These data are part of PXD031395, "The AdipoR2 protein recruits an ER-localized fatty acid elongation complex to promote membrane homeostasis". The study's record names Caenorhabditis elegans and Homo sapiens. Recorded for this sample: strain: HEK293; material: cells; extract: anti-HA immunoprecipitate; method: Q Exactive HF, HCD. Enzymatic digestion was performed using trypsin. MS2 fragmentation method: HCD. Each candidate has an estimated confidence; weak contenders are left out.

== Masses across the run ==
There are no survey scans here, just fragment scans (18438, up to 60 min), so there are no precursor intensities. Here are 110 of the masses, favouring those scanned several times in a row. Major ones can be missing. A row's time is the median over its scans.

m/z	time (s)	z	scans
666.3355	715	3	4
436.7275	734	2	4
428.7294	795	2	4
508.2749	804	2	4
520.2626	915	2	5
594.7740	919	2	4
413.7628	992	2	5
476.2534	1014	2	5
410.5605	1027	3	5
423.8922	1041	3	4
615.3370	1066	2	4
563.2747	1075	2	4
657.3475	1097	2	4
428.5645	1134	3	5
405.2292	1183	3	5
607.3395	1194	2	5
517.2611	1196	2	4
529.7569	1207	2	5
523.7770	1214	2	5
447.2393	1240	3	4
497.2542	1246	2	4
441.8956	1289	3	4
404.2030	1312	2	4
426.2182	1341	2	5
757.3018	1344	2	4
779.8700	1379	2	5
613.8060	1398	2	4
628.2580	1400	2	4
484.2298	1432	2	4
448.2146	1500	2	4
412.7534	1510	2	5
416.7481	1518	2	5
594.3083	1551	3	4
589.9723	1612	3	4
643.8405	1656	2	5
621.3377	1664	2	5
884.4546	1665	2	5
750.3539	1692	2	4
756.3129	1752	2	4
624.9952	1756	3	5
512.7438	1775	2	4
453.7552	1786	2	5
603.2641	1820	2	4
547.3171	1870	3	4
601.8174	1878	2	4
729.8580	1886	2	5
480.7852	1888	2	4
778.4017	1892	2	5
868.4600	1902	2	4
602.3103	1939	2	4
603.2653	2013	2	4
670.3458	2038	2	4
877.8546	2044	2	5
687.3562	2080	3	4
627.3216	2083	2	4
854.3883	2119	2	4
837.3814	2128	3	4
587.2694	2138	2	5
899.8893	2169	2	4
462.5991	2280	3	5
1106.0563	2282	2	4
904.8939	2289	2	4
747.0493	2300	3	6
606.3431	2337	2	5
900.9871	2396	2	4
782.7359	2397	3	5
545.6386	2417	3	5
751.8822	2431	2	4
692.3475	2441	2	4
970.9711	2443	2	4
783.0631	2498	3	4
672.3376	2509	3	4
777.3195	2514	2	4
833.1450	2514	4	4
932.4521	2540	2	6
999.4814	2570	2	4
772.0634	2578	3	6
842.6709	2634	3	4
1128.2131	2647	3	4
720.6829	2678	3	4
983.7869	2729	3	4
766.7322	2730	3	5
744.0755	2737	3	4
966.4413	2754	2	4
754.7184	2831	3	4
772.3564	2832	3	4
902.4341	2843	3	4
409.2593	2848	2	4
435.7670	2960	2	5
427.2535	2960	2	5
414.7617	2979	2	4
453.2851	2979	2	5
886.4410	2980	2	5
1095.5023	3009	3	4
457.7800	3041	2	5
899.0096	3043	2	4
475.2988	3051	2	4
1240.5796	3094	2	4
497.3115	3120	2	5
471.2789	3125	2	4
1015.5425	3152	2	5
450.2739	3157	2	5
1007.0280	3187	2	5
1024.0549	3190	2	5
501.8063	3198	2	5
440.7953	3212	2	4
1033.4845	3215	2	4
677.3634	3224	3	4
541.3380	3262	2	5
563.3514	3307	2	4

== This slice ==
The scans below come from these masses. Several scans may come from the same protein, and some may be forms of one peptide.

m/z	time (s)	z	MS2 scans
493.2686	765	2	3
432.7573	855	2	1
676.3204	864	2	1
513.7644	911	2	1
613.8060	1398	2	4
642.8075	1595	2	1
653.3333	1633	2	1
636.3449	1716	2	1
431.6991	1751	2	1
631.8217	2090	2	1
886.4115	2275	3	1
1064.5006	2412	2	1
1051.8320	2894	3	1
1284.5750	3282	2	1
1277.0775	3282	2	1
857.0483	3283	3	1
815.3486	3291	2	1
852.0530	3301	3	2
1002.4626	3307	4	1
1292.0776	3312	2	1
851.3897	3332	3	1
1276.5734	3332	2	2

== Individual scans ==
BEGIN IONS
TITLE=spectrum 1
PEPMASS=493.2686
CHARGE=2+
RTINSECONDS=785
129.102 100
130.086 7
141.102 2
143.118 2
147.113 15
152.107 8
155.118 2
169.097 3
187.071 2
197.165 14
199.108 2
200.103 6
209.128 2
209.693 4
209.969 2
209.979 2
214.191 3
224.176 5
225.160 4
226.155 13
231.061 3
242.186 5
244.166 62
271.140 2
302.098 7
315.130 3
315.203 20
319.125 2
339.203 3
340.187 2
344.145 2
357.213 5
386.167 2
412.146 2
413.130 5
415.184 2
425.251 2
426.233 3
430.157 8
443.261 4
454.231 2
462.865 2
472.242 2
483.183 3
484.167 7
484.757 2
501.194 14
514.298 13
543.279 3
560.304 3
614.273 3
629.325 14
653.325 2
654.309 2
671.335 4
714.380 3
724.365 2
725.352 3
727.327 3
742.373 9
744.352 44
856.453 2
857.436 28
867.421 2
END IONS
Labelled peaks: y(1)-H2O 129.102, y(1)-NH3 130.086, y(1) 147.113, a(2) 214.191, b(2)-H2O 224.176, b(2)-NH3 225.160, y(2)-H2O 226.155, b(2) 242.186, y(2) 244.166, precursor-NH3++ 484.757, int(YSSY) 501.194, a(6) 714.380, b(6)-H2O 724.365, b(6)-NH3 725.352, y(6)-NH3 727.327, b(6) 742.373, y(6) 744.352, y(7) 857.436
First choice: KIYSSYPK
Conf.: 90%
Probable co-eluting peptide: KLNDAQAPK (2+, m/z 492.78): y(3) 315.203, y(4) 443.261, y(5) 514.298, y(6) 629.325, y(8) 856.453

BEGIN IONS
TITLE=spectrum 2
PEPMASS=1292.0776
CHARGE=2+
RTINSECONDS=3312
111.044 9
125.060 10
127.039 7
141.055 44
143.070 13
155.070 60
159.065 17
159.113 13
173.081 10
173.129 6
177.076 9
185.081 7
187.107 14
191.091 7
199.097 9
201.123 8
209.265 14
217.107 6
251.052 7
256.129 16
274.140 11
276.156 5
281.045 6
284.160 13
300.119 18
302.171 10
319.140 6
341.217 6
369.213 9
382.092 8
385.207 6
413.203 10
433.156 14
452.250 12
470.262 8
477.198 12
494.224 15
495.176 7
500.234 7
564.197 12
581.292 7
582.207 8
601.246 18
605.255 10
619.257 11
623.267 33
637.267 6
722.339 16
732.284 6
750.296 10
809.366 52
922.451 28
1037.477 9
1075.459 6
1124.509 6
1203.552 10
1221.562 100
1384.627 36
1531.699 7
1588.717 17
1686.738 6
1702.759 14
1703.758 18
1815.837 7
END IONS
Labelled peaks: a(2) 159.113, int(SL-CO) 173.129, b(2) 187.107, int(SL) 201.123, int(TC[Methylthio]) 251.052, b(3)-H2O 256.129, b(3) 274.140, y(2) 276.156, int(C[Methylthio]M) 281.045, int(SLT-H2O) 284.160, int(PSD) 300.119, int(SLT) 302.171, int(NGF) 319.140, b(4)-H2O 369.213, int(TC[Methylthio]M) 382.092, int(PSDI) 413.203, b(5)-H2O 470.262, y(3)-NH3 477.198, y(3) 494.224, int(LTC[Methylthio]M) 495.176, int(PSDIS) 500.234, y(4)-H2O 605.255, b(6)-H2O 619.257, y(4) 623.267, b(6) 637.267, y(5) 722.339, b(7)-H2O 750.296, y(6) 809.366, y(7) 922.451, y(8) 1037.477, y(9) 1124.509, y(10)-H2O 1203.552, y(10) 1221.562, y(11) 1384.627, y(12) 1531.699, y(13) 1588.717, y(14) 1702.759, y(14) 13C 1703.758, y(15) 1815.837
First choice: SVSLTC[Methylthio]MINGFYPSDISVEW[Dioxidation]EK
Conf.: 90%

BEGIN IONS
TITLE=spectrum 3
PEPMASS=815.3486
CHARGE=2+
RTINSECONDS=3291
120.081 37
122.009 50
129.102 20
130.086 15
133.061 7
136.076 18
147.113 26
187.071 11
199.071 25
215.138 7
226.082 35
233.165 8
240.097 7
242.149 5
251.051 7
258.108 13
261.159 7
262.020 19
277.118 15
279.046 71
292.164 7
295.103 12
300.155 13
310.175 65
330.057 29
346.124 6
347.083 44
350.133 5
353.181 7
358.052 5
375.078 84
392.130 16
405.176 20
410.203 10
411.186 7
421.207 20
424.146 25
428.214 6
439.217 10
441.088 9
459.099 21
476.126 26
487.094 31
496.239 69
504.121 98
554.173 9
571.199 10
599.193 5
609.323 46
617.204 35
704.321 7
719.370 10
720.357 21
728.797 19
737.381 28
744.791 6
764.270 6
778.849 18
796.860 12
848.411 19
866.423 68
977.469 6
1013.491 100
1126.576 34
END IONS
Labelled peaks: F immonium 120.081, y(1)-H2O 129.102, y(1)-NH3 130.086, Y immonium 136.076, y(1) 147.113, int(GE) 187.071, b(2) 226.082, int(LF-CO) 233.165, int(EQ-H2O) 240.097, int(QL) 242.149, int(C[Methylthio]E-CO) 251.051, int(EQ) 258.108, int(LF) 261.159, int(FE) 277.118, int(C[Methylthio]E) 279.046, y(2)-H2O 292.164, int(LGE) 300.155, y(2) 310.175, a(3) 347.083, int(GEY) 350.133, b(3)-NH3 358.052, b(3) 375.078, int(C[Methylthio]EL) 392.130, int(FEQ) 405.176, y(3)-H2O 421.207, int(EQLG) 428.214, y(3) 439.217, a(4) 476.126, b(4)-NH3 487.094, y(4) 496.239, b(4) 504.121, b(5)-H2O 599.193, y(5) 609.323, b(5) 617.204, y(6)-H2O 719.370, y(6)-NH3 720.357, y(6) 737.381, b(6) 764.270, y(7)-H2O 848.411, y(7) 866.423, y(8) 1013.491, y(9) 1126.576
First choice: [Gln->pyro-Glu]-QNC[Methylthio]ELFEQLGEYK
Conf.: 99%

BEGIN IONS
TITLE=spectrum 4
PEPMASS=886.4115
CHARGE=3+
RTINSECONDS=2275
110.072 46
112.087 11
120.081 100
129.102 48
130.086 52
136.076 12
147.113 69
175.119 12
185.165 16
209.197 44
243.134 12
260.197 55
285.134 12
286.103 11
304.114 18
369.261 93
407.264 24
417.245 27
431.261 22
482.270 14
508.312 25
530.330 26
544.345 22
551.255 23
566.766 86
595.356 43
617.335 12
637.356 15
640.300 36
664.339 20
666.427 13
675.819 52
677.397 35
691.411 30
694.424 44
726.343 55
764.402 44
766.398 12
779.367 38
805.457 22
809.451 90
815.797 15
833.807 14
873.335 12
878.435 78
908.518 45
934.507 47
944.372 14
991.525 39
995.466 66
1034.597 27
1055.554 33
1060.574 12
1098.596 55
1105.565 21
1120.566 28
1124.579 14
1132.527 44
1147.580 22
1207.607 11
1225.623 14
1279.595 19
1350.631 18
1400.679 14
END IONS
Labelled peaks: H immonium 110.072, R-NH3 immonium 112.087, F immonium 120.081, y(1)-H2O 129.102, y(1)-NH3 130.086, y(1) 147.113, a(2) 185.165, y(2) 260.197, int(FH) 285.134, b(3) 369.261, y(3) 407.264, int(VRPE) 482.270, y(4) 508.312, y(9)++ 566.766, b(5) 595.356, y(5) 637.356, y(10)++ 640.300, a(6) 666.427, y(11)++ 675.819, b(6)-NH3 677.397, b(6) 694.424, y(12)++ 726.343, y(6) 766.398, b(7) 809.451, b(8) 908.518, y(8) 995.466, b(9) 1055.554, y(9) 1132.527, y(10) 1279.595, y(11) 1350.631
First choice: LVRPEVDVM[Oxidation]C[Methylthio]TAFHDNEETFLK at M+2
Conf.: 99%

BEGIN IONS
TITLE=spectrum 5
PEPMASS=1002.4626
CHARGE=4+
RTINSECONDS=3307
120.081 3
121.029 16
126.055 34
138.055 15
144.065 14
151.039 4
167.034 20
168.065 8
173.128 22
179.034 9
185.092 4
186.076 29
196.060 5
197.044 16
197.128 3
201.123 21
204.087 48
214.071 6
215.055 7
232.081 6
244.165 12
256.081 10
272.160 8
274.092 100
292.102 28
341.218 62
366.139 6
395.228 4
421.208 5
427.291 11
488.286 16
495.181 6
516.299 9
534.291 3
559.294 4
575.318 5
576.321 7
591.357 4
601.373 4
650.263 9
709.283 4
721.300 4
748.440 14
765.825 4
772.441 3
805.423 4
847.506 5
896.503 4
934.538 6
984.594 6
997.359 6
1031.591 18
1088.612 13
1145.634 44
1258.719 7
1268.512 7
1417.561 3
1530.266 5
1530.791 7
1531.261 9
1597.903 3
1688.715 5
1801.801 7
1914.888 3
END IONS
Labelled peaks: nothing assigned
First choice: no confident match

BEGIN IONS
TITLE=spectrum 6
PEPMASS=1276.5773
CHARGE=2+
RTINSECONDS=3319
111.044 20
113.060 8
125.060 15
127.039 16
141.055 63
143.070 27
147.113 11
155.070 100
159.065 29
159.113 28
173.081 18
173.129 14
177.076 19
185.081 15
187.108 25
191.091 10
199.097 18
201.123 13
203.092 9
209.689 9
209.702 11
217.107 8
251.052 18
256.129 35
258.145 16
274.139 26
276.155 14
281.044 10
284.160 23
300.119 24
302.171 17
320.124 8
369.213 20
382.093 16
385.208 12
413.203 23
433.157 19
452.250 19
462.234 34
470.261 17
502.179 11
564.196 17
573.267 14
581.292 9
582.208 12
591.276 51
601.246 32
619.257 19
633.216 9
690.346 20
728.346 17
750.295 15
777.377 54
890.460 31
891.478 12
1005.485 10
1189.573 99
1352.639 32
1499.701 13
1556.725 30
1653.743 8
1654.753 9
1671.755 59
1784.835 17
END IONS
Relative to scan 2, this peptide measures about 31.00 Da lighter. The peaks in common include scan 2's b(2), b(3) and y(2). Shifted by that mass: that scan's y(14) to 1671.755, y(15) to 1784.835.
Labelled peaks: y(1) 147.113, a(2) 159.113, int(SL-CO) 173.129, b(2) 187.108, int(SL) 201.123, int(TC[Methylthio]) 251.052, b(3)-H2O 256.129, y(2)-H2O 258.145, b(3) 274.139, y(2) 276.155, int(C[Methylthio]M) 281.044, int(SLT-H2O) 284.160, int(PSD) 300.119, int(SLT) 302.171, int(N[Deamidated]GF) 320.124, b(4)-H2O 369.213, int(TC[Methylthio]M) 382.093, int(PSDI) 413.203, y(3) 462.234, b(5)-H2O 470.261, y(4)-H2O 573.267, y(4) 591.276, b(6)-H2O 619.257, y(5) 690.346, b(7)-H2O 750.295, y(6) 777.377, y(7) 890.460, y(8) 1005.485, y(10) 1189.573, y(11) 1352.639, y(12) 1499.701, y(13) 1556.725, y(14)-H2O 1653.743, y(14)-H2O 13C 1654.753, y(14) 1671.755, y(15) 1784.835
First choice: SVSLTC[Methylthio]MIN[Deamidated]GFYPSDISVEWEK
Conf.: 99%

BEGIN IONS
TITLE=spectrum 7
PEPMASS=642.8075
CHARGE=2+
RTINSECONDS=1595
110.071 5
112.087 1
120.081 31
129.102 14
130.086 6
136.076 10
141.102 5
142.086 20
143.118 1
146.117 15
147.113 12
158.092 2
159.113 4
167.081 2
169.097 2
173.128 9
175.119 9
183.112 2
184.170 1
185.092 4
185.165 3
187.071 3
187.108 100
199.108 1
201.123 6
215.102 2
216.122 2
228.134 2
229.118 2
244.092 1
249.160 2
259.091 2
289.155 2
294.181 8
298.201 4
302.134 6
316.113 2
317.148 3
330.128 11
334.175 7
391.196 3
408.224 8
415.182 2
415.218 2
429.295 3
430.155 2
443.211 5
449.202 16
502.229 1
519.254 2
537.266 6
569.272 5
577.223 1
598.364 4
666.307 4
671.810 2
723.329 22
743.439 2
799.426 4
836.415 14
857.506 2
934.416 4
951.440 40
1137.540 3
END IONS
Labelled peaks: F immonium 120.081, y(1)-H2O 129.102, y(1)-NH3 130.086, y(1) 147.113, int(GE) 187.071, int(DL-CO) 201.123, int(DL) 229.118, int(EN) 244.092, int(EE) 259.091, y(2) 294.181, int(K[Carboxymethyl]D) 302.134, int(GEE) 316.113, b(2)-NH3 317.148, b(2) 334.175, y(3)-NH3 391.196, y(3) 408.224, int(DLGE) 415.182, int(K[Carboxymethyl]DL) 415.218, int(GEEN) 430.155, b(3) 449.202, y(4)-H2O 519.254, y(4) 537.266, y(9)++ 569.272, y(5) 666.307, y(6) 723.329, y(7) 836.415, y(8)-NH3 934.416, y(8) 951.440, y(9) 1137.540
First choice: FK[Carboxymethyl]DLGEENFK
Conf.: 75%

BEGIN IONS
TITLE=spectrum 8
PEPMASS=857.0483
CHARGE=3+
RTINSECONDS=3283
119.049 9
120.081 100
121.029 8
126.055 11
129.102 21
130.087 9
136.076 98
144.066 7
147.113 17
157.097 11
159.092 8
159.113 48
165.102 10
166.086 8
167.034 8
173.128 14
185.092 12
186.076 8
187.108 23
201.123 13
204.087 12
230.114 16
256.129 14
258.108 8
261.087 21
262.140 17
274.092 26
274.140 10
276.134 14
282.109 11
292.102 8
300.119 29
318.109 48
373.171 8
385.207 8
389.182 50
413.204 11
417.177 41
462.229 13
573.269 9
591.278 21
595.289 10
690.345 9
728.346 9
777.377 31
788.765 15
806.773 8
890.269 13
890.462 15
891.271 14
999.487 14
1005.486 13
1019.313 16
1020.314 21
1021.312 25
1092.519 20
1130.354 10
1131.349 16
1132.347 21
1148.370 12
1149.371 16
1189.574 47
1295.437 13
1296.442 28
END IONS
Labelled peaks: F immonium 120.081, y(1)-H2O 129.102, y(1)-NH3 130.087, Y immonium 136.076, y(1) 147.113, int(PS-CO) 157.097, W immonium 159.092, a(2) 159.113, int(SL-CO) 173.128, int(PS) 185.092, b(2) 187.108, int(SL) 201.123, b(3)-H2O 256.129, b(3) 274.140, int(PSD-H2O) 282.109, int(PSD) 300.119, int(PSDI) 413.204, y(4)-H2O 573.269, y(4) 591.278, y(10)++ 595.289, y(5) 690.345, y(6) 777.377, y(7) 890.462, y(8) 1005.486, y(9) 1092.519, y(10) 1189.574
First choice: SVSLTC[Methylthio]M[Oxidation]IN[Deamidated]GFYPSDISVEWEK at M+1
Conf.: 90%

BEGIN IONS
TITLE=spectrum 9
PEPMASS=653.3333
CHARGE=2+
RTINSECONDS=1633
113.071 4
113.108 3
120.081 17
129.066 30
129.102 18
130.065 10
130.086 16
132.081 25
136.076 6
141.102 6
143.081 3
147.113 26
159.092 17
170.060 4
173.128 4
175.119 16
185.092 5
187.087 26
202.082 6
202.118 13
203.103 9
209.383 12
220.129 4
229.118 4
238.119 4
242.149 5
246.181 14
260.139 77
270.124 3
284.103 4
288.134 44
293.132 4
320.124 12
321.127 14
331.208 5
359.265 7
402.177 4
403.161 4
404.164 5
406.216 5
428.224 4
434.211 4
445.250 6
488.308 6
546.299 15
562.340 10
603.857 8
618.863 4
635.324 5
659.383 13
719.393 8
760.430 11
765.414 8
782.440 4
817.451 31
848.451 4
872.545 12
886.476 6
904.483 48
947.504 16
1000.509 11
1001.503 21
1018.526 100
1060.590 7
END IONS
Labelled peaks: W immonium 159.092, y(1) 175.119, int(NS) 202.082, a(2) 260.139, b(2)-H2O 270.124, b(2) 288.134, y(3) 331.208, b(3) 402.177, y(4)-NH3 428.224, y(4) 445.250, y(5) 546.299, y(6) 659.383, y(7) 760.430, y(8) 817.451, y(9)-H2O 886.476, y(9) 904.483, y(10)-H2O 1000.509, y(10)-NH3 1001.503, y(10) 1018.526
First choice: TWNSGTLTNGVR
Conf.: 99%

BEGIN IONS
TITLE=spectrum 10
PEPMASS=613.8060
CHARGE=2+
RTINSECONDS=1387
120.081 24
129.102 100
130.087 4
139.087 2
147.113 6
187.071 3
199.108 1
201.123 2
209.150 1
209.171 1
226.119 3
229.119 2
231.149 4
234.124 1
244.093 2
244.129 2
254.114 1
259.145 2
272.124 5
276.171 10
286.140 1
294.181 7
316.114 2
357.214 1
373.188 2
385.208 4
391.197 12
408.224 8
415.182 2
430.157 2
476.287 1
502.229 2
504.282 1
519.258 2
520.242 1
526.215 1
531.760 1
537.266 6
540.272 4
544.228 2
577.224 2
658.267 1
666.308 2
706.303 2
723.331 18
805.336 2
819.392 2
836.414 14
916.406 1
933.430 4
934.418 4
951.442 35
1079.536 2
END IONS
Labelled peaks: F immonium 120.081, y(1)-H2O 129.102, y(1)-NH3 130.087, y(1) 147.113, int(GE) 187.071, int(DL-CO) 201.123, int(DL) 229.119, int(EN) 244.093, int(KD) 244.129, b(2)-NH3 259.145, b(2) 276.171, int(DLG) 286.140, y(2) 294.181, int(GEE) 316.114, int(KDL) 357.214, b(3)-H2O 373.188, b(3) 391.197, y(3) 408.224, int(DLGE) 415.182, int(GEEN) 430.157, a(4) 476.287, b(4) 504.282, y(4)-H2O 519.258, y(4)-NH3 520.242, y(9)-NH3++ 531.760, y(4) 537.266, y(9)++ 540.272, y(5) 666.308, y(6)-NH3 706.303, y(6) 723.331, b(7) 819.392, y(7) 836.414, b(8)-NH3 916.406, b(8) 933.430, y(8)-NH3 934.418, y(8) 951.442, y(9) 1079.536
First choice: FKDLGEENFK
Conf.: 99%

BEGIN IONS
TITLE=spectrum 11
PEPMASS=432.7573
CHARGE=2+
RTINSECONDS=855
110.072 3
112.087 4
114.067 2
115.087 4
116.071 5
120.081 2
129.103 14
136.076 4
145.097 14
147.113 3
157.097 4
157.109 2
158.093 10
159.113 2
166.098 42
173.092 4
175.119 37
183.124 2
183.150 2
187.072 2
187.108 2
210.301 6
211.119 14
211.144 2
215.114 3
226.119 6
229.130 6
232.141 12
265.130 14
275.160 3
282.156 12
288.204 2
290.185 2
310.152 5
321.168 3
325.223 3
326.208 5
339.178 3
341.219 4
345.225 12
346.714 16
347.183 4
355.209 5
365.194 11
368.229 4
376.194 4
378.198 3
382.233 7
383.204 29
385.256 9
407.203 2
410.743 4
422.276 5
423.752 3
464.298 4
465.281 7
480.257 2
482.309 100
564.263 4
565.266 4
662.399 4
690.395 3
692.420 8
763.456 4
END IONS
Labelled peaks: R-NH3 immonium 112.087, y(1)-H2O 157.109, y(1)-NH3 158.093, y(1) 175.119, int(PI-CO) 183.150, int(PI) 211.144, y(2) 288.204, y(5)++ 290.185, a(3) 355.209, b(3)-H2O 365.194, b(3) 383.204, y(3) 385.256, precursor-H2O++ 423.752, y(4)-H2O 464.298, y(4)-NH3 465.281, b(4) 480.257, y(4) 482.309, a(6) 662.399, b(6) 690.395
First choice: ERPPPIR
Conf.: 99%

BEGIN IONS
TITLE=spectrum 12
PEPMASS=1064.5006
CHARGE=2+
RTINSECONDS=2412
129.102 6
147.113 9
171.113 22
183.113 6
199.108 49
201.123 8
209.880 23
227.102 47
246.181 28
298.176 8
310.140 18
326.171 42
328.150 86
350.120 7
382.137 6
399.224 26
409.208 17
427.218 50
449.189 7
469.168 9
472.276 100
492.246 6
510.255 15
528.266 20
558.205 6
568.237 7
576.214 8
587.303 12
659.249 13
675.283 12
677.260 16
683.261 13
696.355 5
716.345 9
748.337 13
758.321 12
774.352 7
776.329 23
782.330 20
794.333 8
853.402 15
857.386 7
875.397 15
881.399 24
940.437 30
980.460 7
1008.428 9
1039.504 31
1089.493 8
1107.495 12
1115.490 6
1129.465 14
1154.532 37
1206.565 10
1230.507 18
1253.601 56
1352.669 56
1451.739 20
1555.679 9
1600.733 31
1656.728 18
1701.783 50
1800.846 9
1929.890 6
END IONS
Labelled peaks: y(1)-H2O 129.102, y(1) 147.113, a(2) 171.113, int(VT-H2O) 183.113, b(2) 199.108, int(VT) 201.123, int(PE) 227.102, y(2) 246.181, b(3)-H2O 310.140, int(PEV) 326.171, b(3) 328.150, int(VTC[Methylthio]) 350.120, int(HED) 382.137, a(4) 399.224, b(4)-H2O 409.208, b(4) 427.218, int(VTC[Methylthio]V) 449.189, int(SHED) 469.168, y(4) 472.276, b(5)-H2O 510.255, b(5) 528.266, int(PEVTC[Methylthio]) 576.214, y(5) 587.303, b(6)-H2O 659.249, int(PEVTC[Methylthio]V) 675.283, b(6) 677.260, y(6) 716.345, a(7) 748.337, b(7)-H2O 758.321, b(7) 776.329, y(7) 853.402, b(8)-H2O 857.386, b(8) 875.397, y(8) 940.437, y(9) 1039.504, b(10) 1089.493, y(10) 1154.532, y(11) 1253.601, y(12) 1352.669, y(13) 1451.739, y(14) 1600.733, b(15) 1656.728, y(15) 1701.783, y(16) 1800.846, y(17) 1929.890
First choice: TPEVTC[Methylthio]VVVDVSHEDPEVK
Conf.: 99%

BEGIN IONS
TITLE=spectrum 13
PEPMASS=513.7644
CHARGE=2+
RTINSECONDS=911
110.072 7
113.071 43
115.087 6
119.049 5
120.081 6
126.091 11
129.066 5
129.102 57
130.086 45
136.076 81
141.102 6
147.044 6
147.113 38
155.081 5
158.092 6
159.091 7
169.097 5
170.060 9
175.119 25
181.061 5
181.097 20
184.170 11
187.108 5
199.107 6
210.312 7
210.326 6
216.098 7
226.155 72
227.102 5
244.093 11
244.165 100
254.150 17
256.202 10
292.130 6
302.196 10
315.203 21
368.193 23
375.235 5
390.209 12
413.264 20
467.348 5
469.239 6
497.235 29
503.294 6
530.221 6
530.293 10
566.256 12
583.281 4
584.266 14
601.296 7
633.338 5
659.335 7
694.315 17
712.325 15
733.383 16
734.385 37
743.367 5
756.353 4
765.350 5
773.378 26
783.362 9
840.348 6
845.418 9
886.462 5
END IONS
Labelled peaks: y(1)-H2O 129.102, y(1)-NH3 130.086, Y immonium 136.076, y(1) 147.113, y(2)-H2O 226.155, y(2) 244.165, b(2) 292.130, y(3) 315.203, b(5)-H2O 694.315, b(5) 712.325, b(6)-H2O 765.350, b(6) 783.362
First choice: KM[Dioxidation]YEKAPK
Conf.: 80%

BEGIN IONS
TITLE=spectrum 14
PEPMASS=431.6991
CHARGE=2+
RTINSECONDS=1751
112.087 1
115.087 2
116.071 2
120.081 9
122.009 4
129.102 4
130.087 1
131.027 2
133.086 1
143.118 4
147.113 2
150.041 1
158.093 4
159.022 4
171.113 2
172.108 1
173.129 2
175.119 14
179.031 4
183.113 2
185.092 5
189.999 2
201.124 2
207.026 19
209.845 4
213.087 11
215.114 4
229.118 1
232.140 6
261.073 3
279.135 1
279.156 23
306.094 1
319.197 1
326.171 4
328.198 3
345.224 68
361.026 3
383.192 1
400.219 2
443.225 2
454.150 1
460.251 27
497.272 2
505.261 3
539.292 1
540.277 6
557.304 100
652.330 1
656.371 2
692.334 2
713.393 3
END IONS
Labelled peaks: R-NH3 immonium 112.087, a(1) 122.009, int(LG-CO) 143.118, y(1)-NH3 158.093, int(LG) 171.113, y(1) 175.119, a(2) 179.031, int(PD-CO) 185.092, int(DL-CO) 201.124, b(2) 207.026, int(PD) 213.087, y(2)-NH3 215.114, int(DL) 229.118, y(2) 232.140, y(5)++ 279.156, b(3) 306.094, int(PDL) 326.171, y(3)-NH3 328.198, y(3) 345.224, int(PDLG) 383.192, y(4)-NH3 443.225, y(4) 460.251, y(5)-H2O 539.292, y(5)-NH3 540.277, y(5) 557.304, y(6) 656.371, y(7) 713.393
First choice: C[Methylthio]GVPDLGR
Conf.: 99%

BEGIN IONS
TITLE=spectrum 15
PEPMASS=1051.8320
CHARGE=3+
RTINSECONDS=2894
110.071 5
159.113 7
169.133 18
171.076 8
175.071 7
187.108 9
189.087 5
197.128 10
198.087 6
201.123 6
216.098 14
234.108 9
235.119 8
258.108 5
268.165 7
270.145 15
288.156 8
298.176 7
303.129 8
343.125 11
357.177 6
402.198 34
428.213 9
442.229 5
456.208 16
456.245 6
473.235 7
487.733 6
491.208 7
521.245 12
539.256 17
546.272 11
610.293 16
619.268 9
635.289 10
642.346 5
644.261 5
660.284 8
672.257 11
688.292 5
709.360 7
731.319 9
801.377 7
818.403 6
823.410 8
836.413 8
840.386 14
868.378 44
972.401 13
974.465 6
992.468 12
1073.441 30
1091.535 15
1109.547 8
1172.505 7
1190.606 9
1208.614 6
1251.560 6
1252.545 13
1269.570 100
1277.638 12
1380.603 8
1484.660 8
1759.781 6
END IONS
Labelled peaks: H immonium 110.071, int(SV-CO) 159.113, int(PV-CO) 169.133, int(TS-H2O) 171.076, int(SS) 175.071, int(SV) 187.108, int(TS) 189.087, int(PV) 197.128, b(2)-H2O 198.087, int(SL) 201.123, b(2) 216.098, y(2) 234.108, int(HP) 235.119, int(PAT) 270.145, int(SLS) 288.156, int(PVT) 298.176, b(3) 303.129, b(4)-NH3 343.125, y(4) 402.198, b(5)-NH3 456.208, b(5) 473.235, y(5)-H2O 521.245, y(5) 539.256, y(6) 610.293, b(6)-NH3 619.268, y(12)++ 635.289, int(PVTC[Methylthio]NV) 660.284, y(7) 709.360, b(8)-H2O 818.403, y(8) 823.410, b(8) 836.413, y(9) 972.401, b(10)-H2O 992.468, y(10) 1073.441, b(11)-H2O 1091.535, b(11) 1109.547, b(12)-H2O 1190.606, b(12) 1208.614, y(12)-H2O 1251.560, y(12)-NH3 1252.545, y(12) 1269.570, b(13)-H2O 1277.638, y(13)-NH3 1380.603, y(14) 1484.660, y(17) 1759.781
First choice: QSSGLYSLSSVVSVTSSSQPVTC[Methylthio]NVAHPATN
Conf.: 99%

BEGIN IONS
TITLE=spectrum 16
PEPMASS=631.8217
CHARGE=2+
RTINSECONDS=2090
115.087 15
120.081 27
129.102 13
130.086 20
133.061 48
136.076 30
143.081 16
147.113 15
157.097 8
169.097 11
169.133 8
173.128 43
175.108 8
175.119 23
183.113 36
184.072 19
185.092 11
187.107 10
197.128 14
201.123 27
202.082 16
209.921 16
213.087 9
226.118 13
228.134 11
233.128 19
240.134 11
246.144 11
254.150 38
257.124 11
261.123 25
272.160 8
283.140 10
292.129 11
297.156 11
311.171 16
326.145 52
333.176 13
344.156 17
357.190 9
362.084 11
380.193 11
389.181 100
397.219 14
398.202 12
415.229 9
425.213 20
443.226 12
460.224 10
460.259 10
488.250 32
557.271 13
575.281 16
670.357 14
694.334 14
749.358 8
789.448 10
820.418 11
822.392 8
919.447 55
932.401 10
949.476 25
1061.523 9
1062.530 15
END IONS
Labelled peaks: a(2) 173.128, y(1) 175.119, b(2)-H2O 183.113, b(2) 201.123, int(AAP) 240.134, b(3)-H2O 254.150, b(3) 272.160, int(APQ) 297.156, y(8)++ 460.224, y(6) 694.334, y(7) 822.392, y(8) 919.447, y(10) 1061.523, y(10) 13C 1062.530
First choice: VTAAPQSVC[Methylthio]ALR at M+1
Conf.: 99%

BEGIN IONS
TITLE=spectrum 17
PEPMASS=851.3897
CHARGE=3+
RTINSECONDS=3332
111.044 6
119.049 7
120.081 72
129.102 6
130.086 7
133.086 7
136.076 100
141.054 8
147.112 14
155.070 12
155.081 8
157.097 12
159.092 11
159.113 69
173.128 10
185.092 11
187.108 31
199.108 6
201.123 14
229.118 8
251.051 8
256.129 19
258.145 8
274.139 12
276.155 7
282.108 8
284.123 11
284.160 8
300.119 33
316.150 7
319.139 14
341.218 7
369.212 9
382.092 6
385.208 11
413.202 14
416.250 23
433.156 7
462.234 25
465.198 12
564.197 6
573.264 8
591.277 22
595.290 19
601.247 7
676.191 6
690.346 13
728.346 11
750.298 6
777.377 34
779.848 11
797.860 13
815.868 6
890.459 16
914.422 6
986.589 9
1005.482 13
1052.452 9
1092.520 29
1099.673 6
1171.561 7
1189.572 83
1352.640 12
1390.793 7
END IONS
Labelled peaks: F immonium 120.081, y(1)-H2O 129.102, y(1)-NH3 130.086, Y immonium 136.076, y(1) 147.112, int(PS-CO) 157.097, W immonium 159.092, a(2) 159.113, int(SL-CO) 173.128, int(PS) 185.092, b(2) 187.108, int(SL) 201.123, int(DI) 229.118, int(TC[Methylthio]) 251.051, b(3)-H2O 256.129, y(2)-H2O 258.145, b(3) 274.139, y(2) 276.155, int(PSD-H2O) 282.108, int(PSD) 300.119, int(SDI) 316.150, int(NGF) 319.139, b(4)-H2O 369.212, int(TC[Methylthio]M) 382.092, int(PSDI) 413.202, y(3) 462.234, y(4)-H2O 573.264, y(4) 591.277, y(10)++ 595.290, y(5) 690.346, b(7)-H2O 750.298, y(6) 777.377, y(7) 890.459, y(8) 1005.482, b(10) 1052.452, y(9) 1092.520, y(10)-H2O 1171.561, y(10) 1189.572, y(11) 1352.640
First choice: SVSLTC[Methylthio]MINGFYPSDISVEWEK at M+1
Conf.: 95%

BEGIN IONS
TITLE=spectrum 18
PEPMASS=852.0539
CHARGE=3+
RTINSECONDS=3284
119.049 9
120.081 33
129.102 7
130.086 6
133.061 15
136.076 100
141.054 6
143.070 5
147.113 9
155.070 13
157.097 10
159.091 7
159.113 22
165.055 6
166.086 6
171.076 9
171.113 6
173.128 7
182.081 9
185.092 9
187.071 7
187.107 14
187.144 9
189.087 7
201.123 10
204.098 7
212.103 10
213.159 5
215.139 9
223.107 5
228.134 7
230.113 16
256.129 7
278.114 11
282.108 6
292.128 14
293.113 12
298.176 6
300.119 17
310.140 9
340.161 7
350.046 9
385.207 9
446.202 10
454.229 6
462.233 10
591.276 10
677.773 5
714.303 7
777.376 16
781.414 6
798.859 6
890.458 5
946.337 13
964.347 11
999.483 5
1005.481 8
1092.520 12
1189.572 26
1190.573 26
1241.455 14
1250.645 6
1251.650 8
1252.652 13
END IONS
Labelled peaks: F immonium 120.081, y(1)-H2O 129.102, y(1)-NH3 130.086, Y immonium 136.076, y(1) 147.113, W immonium 159.091, a(2) 159.113, b(2) 187.107, y(3)-NH3++ 223.107, b(3)-H2O 256.129, int(PSD-H2O) 282.108, int(PSD) 300.119, y(3) 462.233, y(4) 591.276, y(6) 777.376, y(7) 890.458, y(8) 1005.481, y(9) 1092.520, y(10) 1189.572, y(10) 13C 1190.573
First choice: SVSLTC[Methylthio]MIN[Deamidated]GFYPSDISVEWEK at M+2
Conf.: 90%

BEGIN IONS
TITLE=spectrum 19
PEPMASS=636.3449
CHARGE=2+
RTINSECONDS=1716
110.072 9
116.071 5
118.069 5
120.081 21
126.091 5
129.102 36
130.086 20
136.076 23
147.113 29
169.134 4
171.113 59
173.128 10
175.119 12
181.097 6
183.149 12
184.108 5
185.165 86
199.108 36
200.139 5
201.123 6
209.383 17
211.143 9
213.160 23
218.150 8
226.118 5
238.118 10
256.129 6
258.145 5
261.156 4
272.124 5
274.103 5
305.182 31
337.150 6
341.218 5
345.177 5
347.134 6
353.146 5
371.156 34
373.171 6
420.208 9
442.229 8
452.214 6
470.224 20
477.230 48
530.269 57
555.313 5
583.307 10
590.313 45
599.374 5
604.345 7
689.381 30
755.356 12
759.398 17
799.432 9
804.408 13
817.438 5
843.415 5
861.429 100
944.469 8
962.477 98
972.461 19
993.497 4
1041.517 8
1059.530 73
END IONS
Labelled peaks: y(1)-H2O 129.102, y(1)-NH3 130.086, y(1) 147.113, int(IG) 171.113, int(PT-H2O) 181.097, int(LP-CO) 183.149, a(2) 185.165, int(PT) 199.108, y(2)-H2O 200.139, y(2)-NH3 201.123, int(LP) 211.143, b(2) 213.160, y(2) 218.150, int(PTG-H2O) 238.118, int(PTG) 256.129, int(GDV) 272.124, int(TGD) 274.103, y(3) 305.182, int(PTGD) 371.156, int(TGDV) 373.171, y(4) 420.208, int(PTGDV) 470.224, y(5) 477.230, y(11)++ 530.269, a(6) 555.313, b(6) 583.307, y(6) 590.313, y(7) 689.381, y(8) 804.408, y(9)-H2O 843.415, y(9) 861.429, y(10)-H2O 944.469, y(10) 962.477, y(11)-H2O 1041.517, y(11) 1059.530
First choice: VLPTGDVIGDSAK
Conf.: 99%

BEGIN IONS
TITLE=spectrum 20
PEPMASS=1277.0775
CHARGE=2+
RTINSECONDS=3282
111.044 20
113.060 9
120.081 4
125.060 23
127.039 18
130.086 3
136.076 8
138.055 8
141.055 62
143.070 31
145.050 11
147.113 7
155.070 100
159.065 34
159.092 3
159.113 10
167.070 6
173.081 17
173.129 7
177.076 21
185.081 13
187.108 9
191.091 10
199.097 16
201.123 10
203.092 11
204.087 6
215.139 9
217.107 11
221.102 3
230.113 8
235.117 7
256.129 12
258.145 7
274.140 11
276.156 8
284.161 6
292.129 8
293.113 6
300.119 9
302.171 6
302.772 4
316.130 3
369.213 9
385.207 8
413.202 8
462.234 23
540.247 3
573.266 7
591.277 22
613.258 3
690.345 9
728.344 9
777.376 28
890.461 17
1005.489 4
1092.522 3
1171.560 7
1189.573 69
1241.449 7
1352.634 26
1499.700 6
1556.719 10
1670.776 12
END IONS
Labelled peaks: F immonium 120.081, y(1)-NH3 130.086, Y immonium 136.076, y(1) 147.113, W immonium 159.092, a(2) 159.113, b(2) 187.108, b(3)-H2O 256.129, y(2)-H2O 258.145, b(3) 274.140, y(2) 276.156, int(SLT-H2O) 284.161, int(PSD) 300.119, int(SLT) 302.171, b(4)-H2O 369.213, int(PSDI) 413.202, y(3) 462.234, y(4)-H2O 573.266, y(4) 591.277, y(5) 690.345, y(6) 777.376, y(7) 890.461, y(8) 1005.489, y(9) 1092.522, y(10)-H2O 1171.560, y(10) 1189.573, y(11) 1352.634, y(12) 1499.700, y(13) 1556.719, y(14) 1670.776
First choice: SVSLTC[Methylthio]MINGFYPSDISVEWEK at M+2
Conf.: 65%
Next best: SVSLTC[Methylthio]MIN[Deamidated]GFYPSDISVEWEK at M+1 (prob. 30%)
Either deamidation, or the instrument picked a heavier isotope.

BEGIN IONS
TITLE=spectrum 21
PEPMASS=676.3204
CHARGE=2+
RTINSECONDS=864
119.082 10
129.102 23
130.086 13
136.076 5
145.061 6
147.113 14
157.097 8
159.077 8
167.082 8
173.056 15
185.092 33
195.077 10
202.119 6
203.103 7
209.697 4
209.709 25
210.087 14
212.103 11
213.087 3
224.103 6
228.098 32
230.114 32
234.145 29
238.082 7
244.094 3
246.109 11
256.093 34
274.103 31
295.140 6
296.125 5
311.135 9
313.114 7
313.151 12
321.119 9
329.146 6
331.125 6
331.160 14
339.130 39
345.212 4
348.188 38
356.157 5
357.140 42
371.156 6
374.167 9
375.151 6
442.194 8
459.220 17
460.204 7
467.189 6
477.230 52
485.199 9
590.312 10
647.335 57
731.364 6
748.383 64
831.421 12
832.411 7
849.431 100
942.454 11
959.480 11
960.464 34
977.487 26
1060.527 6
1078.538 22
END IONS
Labelled peaks: y(1)-H2O 129.102, y(1)-NH3 130.086, a(2) 145.061, y(1) 147.113, int(GT) 159.077, b(2) 173.056, int(TT-H2O) 185.092, int(TQ-CO) 202.119, int(TT) 203.103, int(TQ-H2O) 212.103, int(TQ) 230.114, y(2) 234.145, int(EN) 244.094, a(3) 246.109, b(3)-H2O 256.093, b(3) 274.103, int(ENS-H2O) 313.114, int(ENS) 331.125, y(3)-NH3 331.160, y(3) 348.188, b(4)-H2O 357.140, b(4) 375.151, y(4)-H2O 459.220, y(4)-NH3 460.204, y(4) 477.230, b(5)-H2O 485.199, y(5) 590.312, y(6) 647.335, y(7)-NH3 731.364, y(7) 748.383, y(8)-H2O 831.421, y(8)-NH3 832.411, y(8) 849.431, y(9)-H2O 959.480, y(9)-NH3 960.464, y(9) 977.487, y(10)-H2O 1060.527, y(10) 1078.538
First choice: DGTTQTTGIENSK
Conf.: 99%

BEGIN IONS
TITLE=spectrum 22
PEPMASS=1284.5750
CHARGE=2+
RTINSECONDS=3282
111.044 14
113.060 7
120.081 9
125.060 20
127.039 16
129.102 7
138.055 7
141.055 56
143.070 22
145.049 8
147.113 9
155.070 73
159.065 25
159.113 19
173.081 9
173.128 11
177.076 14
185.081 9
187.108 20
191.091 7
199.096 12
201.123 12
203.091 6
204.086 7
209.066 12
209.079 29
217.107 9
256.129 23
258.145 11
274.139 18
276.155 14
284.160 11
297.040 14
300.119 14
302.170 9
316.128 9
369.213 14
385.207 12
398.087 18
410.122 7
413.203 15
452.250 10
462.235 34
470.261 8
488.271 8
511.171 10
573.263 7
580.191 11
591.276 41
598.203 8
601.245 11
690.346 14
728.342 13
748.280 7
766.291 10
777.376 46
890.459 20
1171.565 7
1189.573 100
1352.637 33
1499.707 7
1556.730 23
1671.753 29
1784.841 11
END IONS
Compared with scan 6, the neutral mass is about 16.00 Da heavier. Recurring here: scan 6's y(6), y(7), y(10), y(11), y(12), y(13), y(14) and y(15).
Labelled peaks: F immonium 120.081, y(1)-H2O 129.102, y(1) 147.113, a(2) 159.113, int(SL-CO) 173.128, b(2) 187.108, int(SL) 201.123, b(3)-H2O 256.129, y(2)-H2O 258.145, b(3) 274.139, y(2) 276.155, int(SLT-H2O) 284.160, int(C[Methylthio]M[Oxidation]) 297.040, int(PSD) 300.119, int(SLT) 302.170, int(EW) 316.128, b(4)-H2O 369.213, int(TC[Methylthio]M[Oxidation]) 398.087, int(C[Methylthio]M[Oxidation]I) 410.122, int(PSDI) 413.203, y(3) 462.235, b(5)-H2O 470.261, b(5) 488.271, int(LTC[Methylthio]M[Oxidation]) 511.171, y(4)-H2O 573.263, y(4) 591.276, y(5) 690.346, b(7)-H2O 766.291, y(6) 777.376, y(7) 890.459, y(10)-H2O 1171.565, y(10) 1189.573, y(11) 1352.637, y(12) 1499.707, y(13) 1556.730, y(14) 1671.753, y(15) 1784.841
First choice: SVSLTC[Methylthio]M[Oxidation]IN[Deamidated]GFYPSDISVEWEK
Conf.: 99%

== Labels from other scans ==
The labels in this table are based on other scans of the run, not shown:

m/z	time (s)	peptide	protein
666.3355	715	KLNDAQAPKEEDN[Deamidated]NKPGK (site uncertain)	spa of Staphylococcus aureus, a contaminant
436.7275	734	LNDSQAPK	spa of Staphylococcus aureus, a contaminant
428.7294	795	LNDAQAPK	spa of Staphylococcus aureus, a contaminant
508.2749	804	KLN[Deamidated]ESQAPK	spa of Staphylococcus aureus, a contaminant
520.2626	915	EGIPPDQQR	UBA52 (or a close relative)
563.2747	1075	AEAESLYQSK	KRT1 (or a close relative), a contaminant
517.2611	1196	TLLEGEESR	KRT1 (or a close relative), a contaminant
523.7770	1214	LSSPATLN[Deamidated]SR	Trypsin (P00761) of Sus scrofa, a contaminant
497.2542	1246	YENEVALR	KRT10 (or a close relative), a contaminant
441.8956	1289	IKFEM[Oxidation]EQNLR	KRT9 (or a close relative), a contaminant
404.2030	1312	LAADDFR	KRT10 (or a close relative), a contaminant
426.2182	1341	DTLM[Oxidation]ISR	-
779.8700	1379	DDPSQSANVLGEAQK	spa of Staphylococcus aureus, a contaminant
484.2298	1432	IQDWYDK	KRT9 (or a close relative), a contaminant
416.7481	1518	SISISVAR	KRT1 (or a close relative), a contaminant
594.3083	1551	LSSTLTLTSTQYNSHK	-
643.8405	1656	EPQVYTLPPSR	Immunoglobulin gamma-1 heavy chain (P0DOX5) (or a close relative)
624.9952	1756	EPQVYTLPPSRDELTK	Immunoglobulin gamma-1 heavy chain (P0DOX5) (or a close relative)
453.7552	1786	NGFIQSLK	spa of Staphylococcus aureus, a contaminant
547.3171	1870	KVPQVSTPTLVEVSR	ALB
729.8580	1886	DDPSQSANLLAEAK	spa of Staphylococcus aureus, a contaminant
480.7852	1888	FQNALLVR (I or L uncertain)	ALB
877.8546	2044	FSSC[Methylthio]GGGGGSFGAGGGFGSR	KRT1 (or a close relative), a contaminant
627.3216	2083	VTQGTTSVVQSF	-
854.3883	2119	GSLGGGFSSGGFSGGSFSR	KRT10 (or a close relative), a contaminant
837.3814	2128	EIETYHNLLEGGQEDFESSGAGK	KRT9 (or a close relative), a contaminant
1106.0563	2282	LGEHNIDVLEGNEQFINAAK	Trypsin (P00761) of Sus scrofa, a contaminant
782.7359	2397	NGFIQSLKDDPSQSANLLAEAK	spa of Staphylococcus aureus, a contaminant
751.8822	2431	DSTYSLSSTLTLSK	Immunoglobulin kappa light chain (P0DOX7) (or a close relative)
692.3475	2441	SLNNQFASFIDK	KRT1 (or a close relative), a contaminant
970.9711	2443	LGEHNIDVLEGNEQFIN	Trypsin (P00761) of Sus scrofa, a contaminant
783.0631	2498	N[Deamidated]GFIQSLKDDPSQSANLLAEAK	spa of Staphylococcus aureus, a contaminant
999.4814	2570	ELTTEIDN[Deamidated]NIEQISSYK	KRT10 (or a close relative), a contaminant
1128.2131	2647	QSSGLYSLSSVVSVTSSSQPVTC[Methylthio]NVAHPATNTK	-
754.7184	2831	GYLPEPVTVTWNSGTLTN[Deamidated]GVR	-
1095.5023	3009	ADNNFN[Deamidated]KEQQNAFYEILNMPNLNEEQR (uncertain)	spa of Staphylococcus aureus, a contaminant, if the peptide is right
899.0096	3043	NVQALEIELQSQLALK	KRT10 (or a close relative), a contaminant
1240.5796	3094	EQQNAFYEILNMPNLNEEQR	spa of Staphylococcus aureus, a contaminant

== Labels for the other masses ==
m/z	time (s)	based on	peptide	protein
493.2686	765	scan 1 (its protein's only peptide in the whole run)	KIYSSYPK	MXRA5 (rests on one peptide)
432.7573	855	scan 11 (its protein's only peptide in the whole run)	ERPPPIR	sax-1 (rests on one peptide)
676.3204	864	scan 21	DGTTQTTGIENSK	-
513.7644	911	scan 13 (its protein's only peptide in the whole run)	KM[Dioxidation]YEKAPK (uncertain)	KIAA1549L, if the peptide is right (rests on one peptide)
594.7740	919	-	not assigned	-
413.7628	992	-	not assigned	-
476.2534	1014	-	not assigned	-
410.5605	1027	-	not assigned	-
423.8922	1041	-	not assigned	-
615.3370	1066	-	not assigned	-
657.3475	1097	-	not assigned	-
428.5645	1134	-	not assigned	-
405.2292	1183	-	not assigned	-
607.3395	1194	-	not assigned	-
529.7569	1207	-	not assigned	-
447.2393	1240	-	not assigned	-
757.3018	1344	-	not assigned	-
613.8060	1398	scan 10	FKDLGEENFK	ALB
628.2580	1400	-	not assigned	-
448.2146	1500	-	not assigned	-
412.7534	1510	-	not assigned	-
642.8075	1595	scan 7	FK[Carboxymethyl]DLGEENFK (uncertain)	ALB, if the peptide is right
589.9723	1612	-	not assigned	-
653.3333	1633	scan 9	TWNSGTLTNGVR	-
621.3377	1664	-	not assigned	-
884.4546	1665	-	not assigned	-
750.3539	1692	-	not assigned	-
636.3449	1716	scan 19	VLPTGDVIGDSAK	A2M
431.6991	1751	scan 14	C[Methylthio]GVPDLGR	MMP9
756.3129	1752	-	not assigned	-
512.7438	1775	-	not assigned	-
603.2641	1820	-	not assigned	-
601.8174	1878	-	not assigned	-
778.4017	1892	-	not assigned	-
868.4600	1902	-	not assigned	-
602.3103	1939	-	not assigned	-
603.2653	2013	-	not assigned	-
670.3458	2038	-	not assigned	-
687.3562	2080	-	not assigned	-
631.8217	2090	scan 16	VTAAPQSVC[Methylthio]ALR at M+1	A2M
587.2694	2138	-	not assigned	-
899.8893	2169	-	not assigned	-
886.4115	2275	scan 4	LVRPEVDVM[Oxidation]C[Methylthio]TAFHDNEETFLK at M+2	ALB
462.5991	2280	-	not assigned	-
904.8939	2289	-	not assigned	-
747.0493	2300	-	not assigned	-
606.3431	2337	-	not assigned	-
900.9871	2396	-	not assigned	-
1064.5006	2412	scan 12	TPEVTC[Methylthio]VVVDVSHEDPEVK	Immunoglobulin gamma-1 heavy chain (P0DOX5) (or a close relative)
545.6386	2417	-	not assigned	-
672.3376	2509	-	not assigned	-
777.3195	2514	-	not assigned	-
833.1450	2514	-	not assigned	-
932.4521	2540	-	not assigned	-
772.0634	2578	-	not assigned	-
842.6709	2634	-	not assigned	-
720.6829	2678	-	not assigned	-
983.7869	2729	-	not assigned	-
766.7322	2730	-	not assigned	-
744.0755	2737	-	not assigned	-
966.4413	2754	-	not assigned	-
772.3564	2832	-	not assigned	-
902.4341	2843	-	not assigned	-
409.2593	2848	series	likely a PEG-type polymer or detergent, one of a series 44.026 Da apart in neutral mass	-
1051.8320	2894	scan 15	QSSGLYSLSSVVSVTSSSQPVTC[Methylthio]NVAHPATN	-
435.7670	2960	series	likely a PEG-type polymer or detergent, one of a series 44.026 Da apart in neutral mass	-
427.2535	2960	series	likely a PEG-type polymer or detergent, one of a series 44.026 Da apart in neutral mass	-
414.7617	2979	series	likely a PEG-type polymer or detergent, one of a series 44.026 Da apart in neutral mass	-
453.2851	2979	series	likely a PEG-type polymer or detergent, one of a series 44.026 Da apart in neutral mass	-
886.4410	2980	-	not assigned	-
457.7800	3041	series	likely a PEG-type polymer or detergent, one of a series 44.026 Da apart in neutral mass	-
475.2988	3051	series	likely a PEG-type polymer or detergent, one of a series 44.026 Da apart in neutral mass	-
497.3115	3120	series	likely a PEG-type polymer or detergent, one of a series 44.026 Da apart in neutral mass	-
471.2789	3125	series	likely a PEG-type polymer or detergent, one of a series 44.026 Da apart in neutral mass	-
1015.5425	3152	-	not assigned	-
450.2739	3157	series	likely a PEG-type polymer or detergent, one of a series 44.026 Da apart in neutral mass	-
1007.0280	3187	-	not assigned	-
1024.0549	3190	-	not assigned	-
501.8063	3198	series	likely a PEG-type polymer or detergent, one of a series 44.026 Da apart in neutral mass	-
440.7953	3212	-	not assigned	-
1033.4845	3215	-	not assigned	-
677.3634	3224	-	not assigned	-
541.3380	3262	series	likely a PEG-type polymer or detergent, one of a series 44.026 Da apart in neutral mass	-
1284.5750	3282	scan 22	SVSLTC[Methylthio]M[Oxidation]IN[Deamidated]GFYPSDISVEWEK	-
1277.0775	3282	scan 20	SVSLTC[Methylthio]MINGFYPSDISVEWEK at M+2 (uncertain)	-
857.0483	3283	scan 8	SVSLTC[Methylthio]M[Oxidation]IN[Deamidated]GFYPSDISVEWEK at M+1	-
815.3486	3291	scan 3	[Gln->pyro-Glu]-QNC[Methylthio]ELFEQLGEYK	ALB
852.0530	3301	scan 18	SVSLTC[Methylthio]MIN[Deamidated]GFYPSDISVEWEK at M+2	-
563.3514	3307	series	likely a PEG-type polymer or detergent, one of a series 44.026 Da apart in neutral mass	-
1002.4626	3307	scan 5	not assigned	-
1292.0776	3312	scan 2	SVSLTC[Methylthio]MINGFYPSDISVEW[Dioxidation]EK	-
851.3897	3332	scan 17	SVSLTC[Methylthio]MINGFYPSDISVEWEK at M+1	-
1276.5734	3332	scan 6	SVSLTC[Methylthio]MIN[Deamidated]GFYPSDISVEWEK	-

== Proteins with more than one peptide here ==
- Scans 3, 4 and 10: 3 peptides of Albumin (ALB, P02768). These scans cover residues 35-44, 139-160 and 414-426 of its 609 residues. Scan 7 may belong here too.
- Scans 16 and 19: 2 peptides of Alpha-2-macroglobulin (A2M, P01023). These scans cover residues 545-557 and 587-598 of its 1474 residues.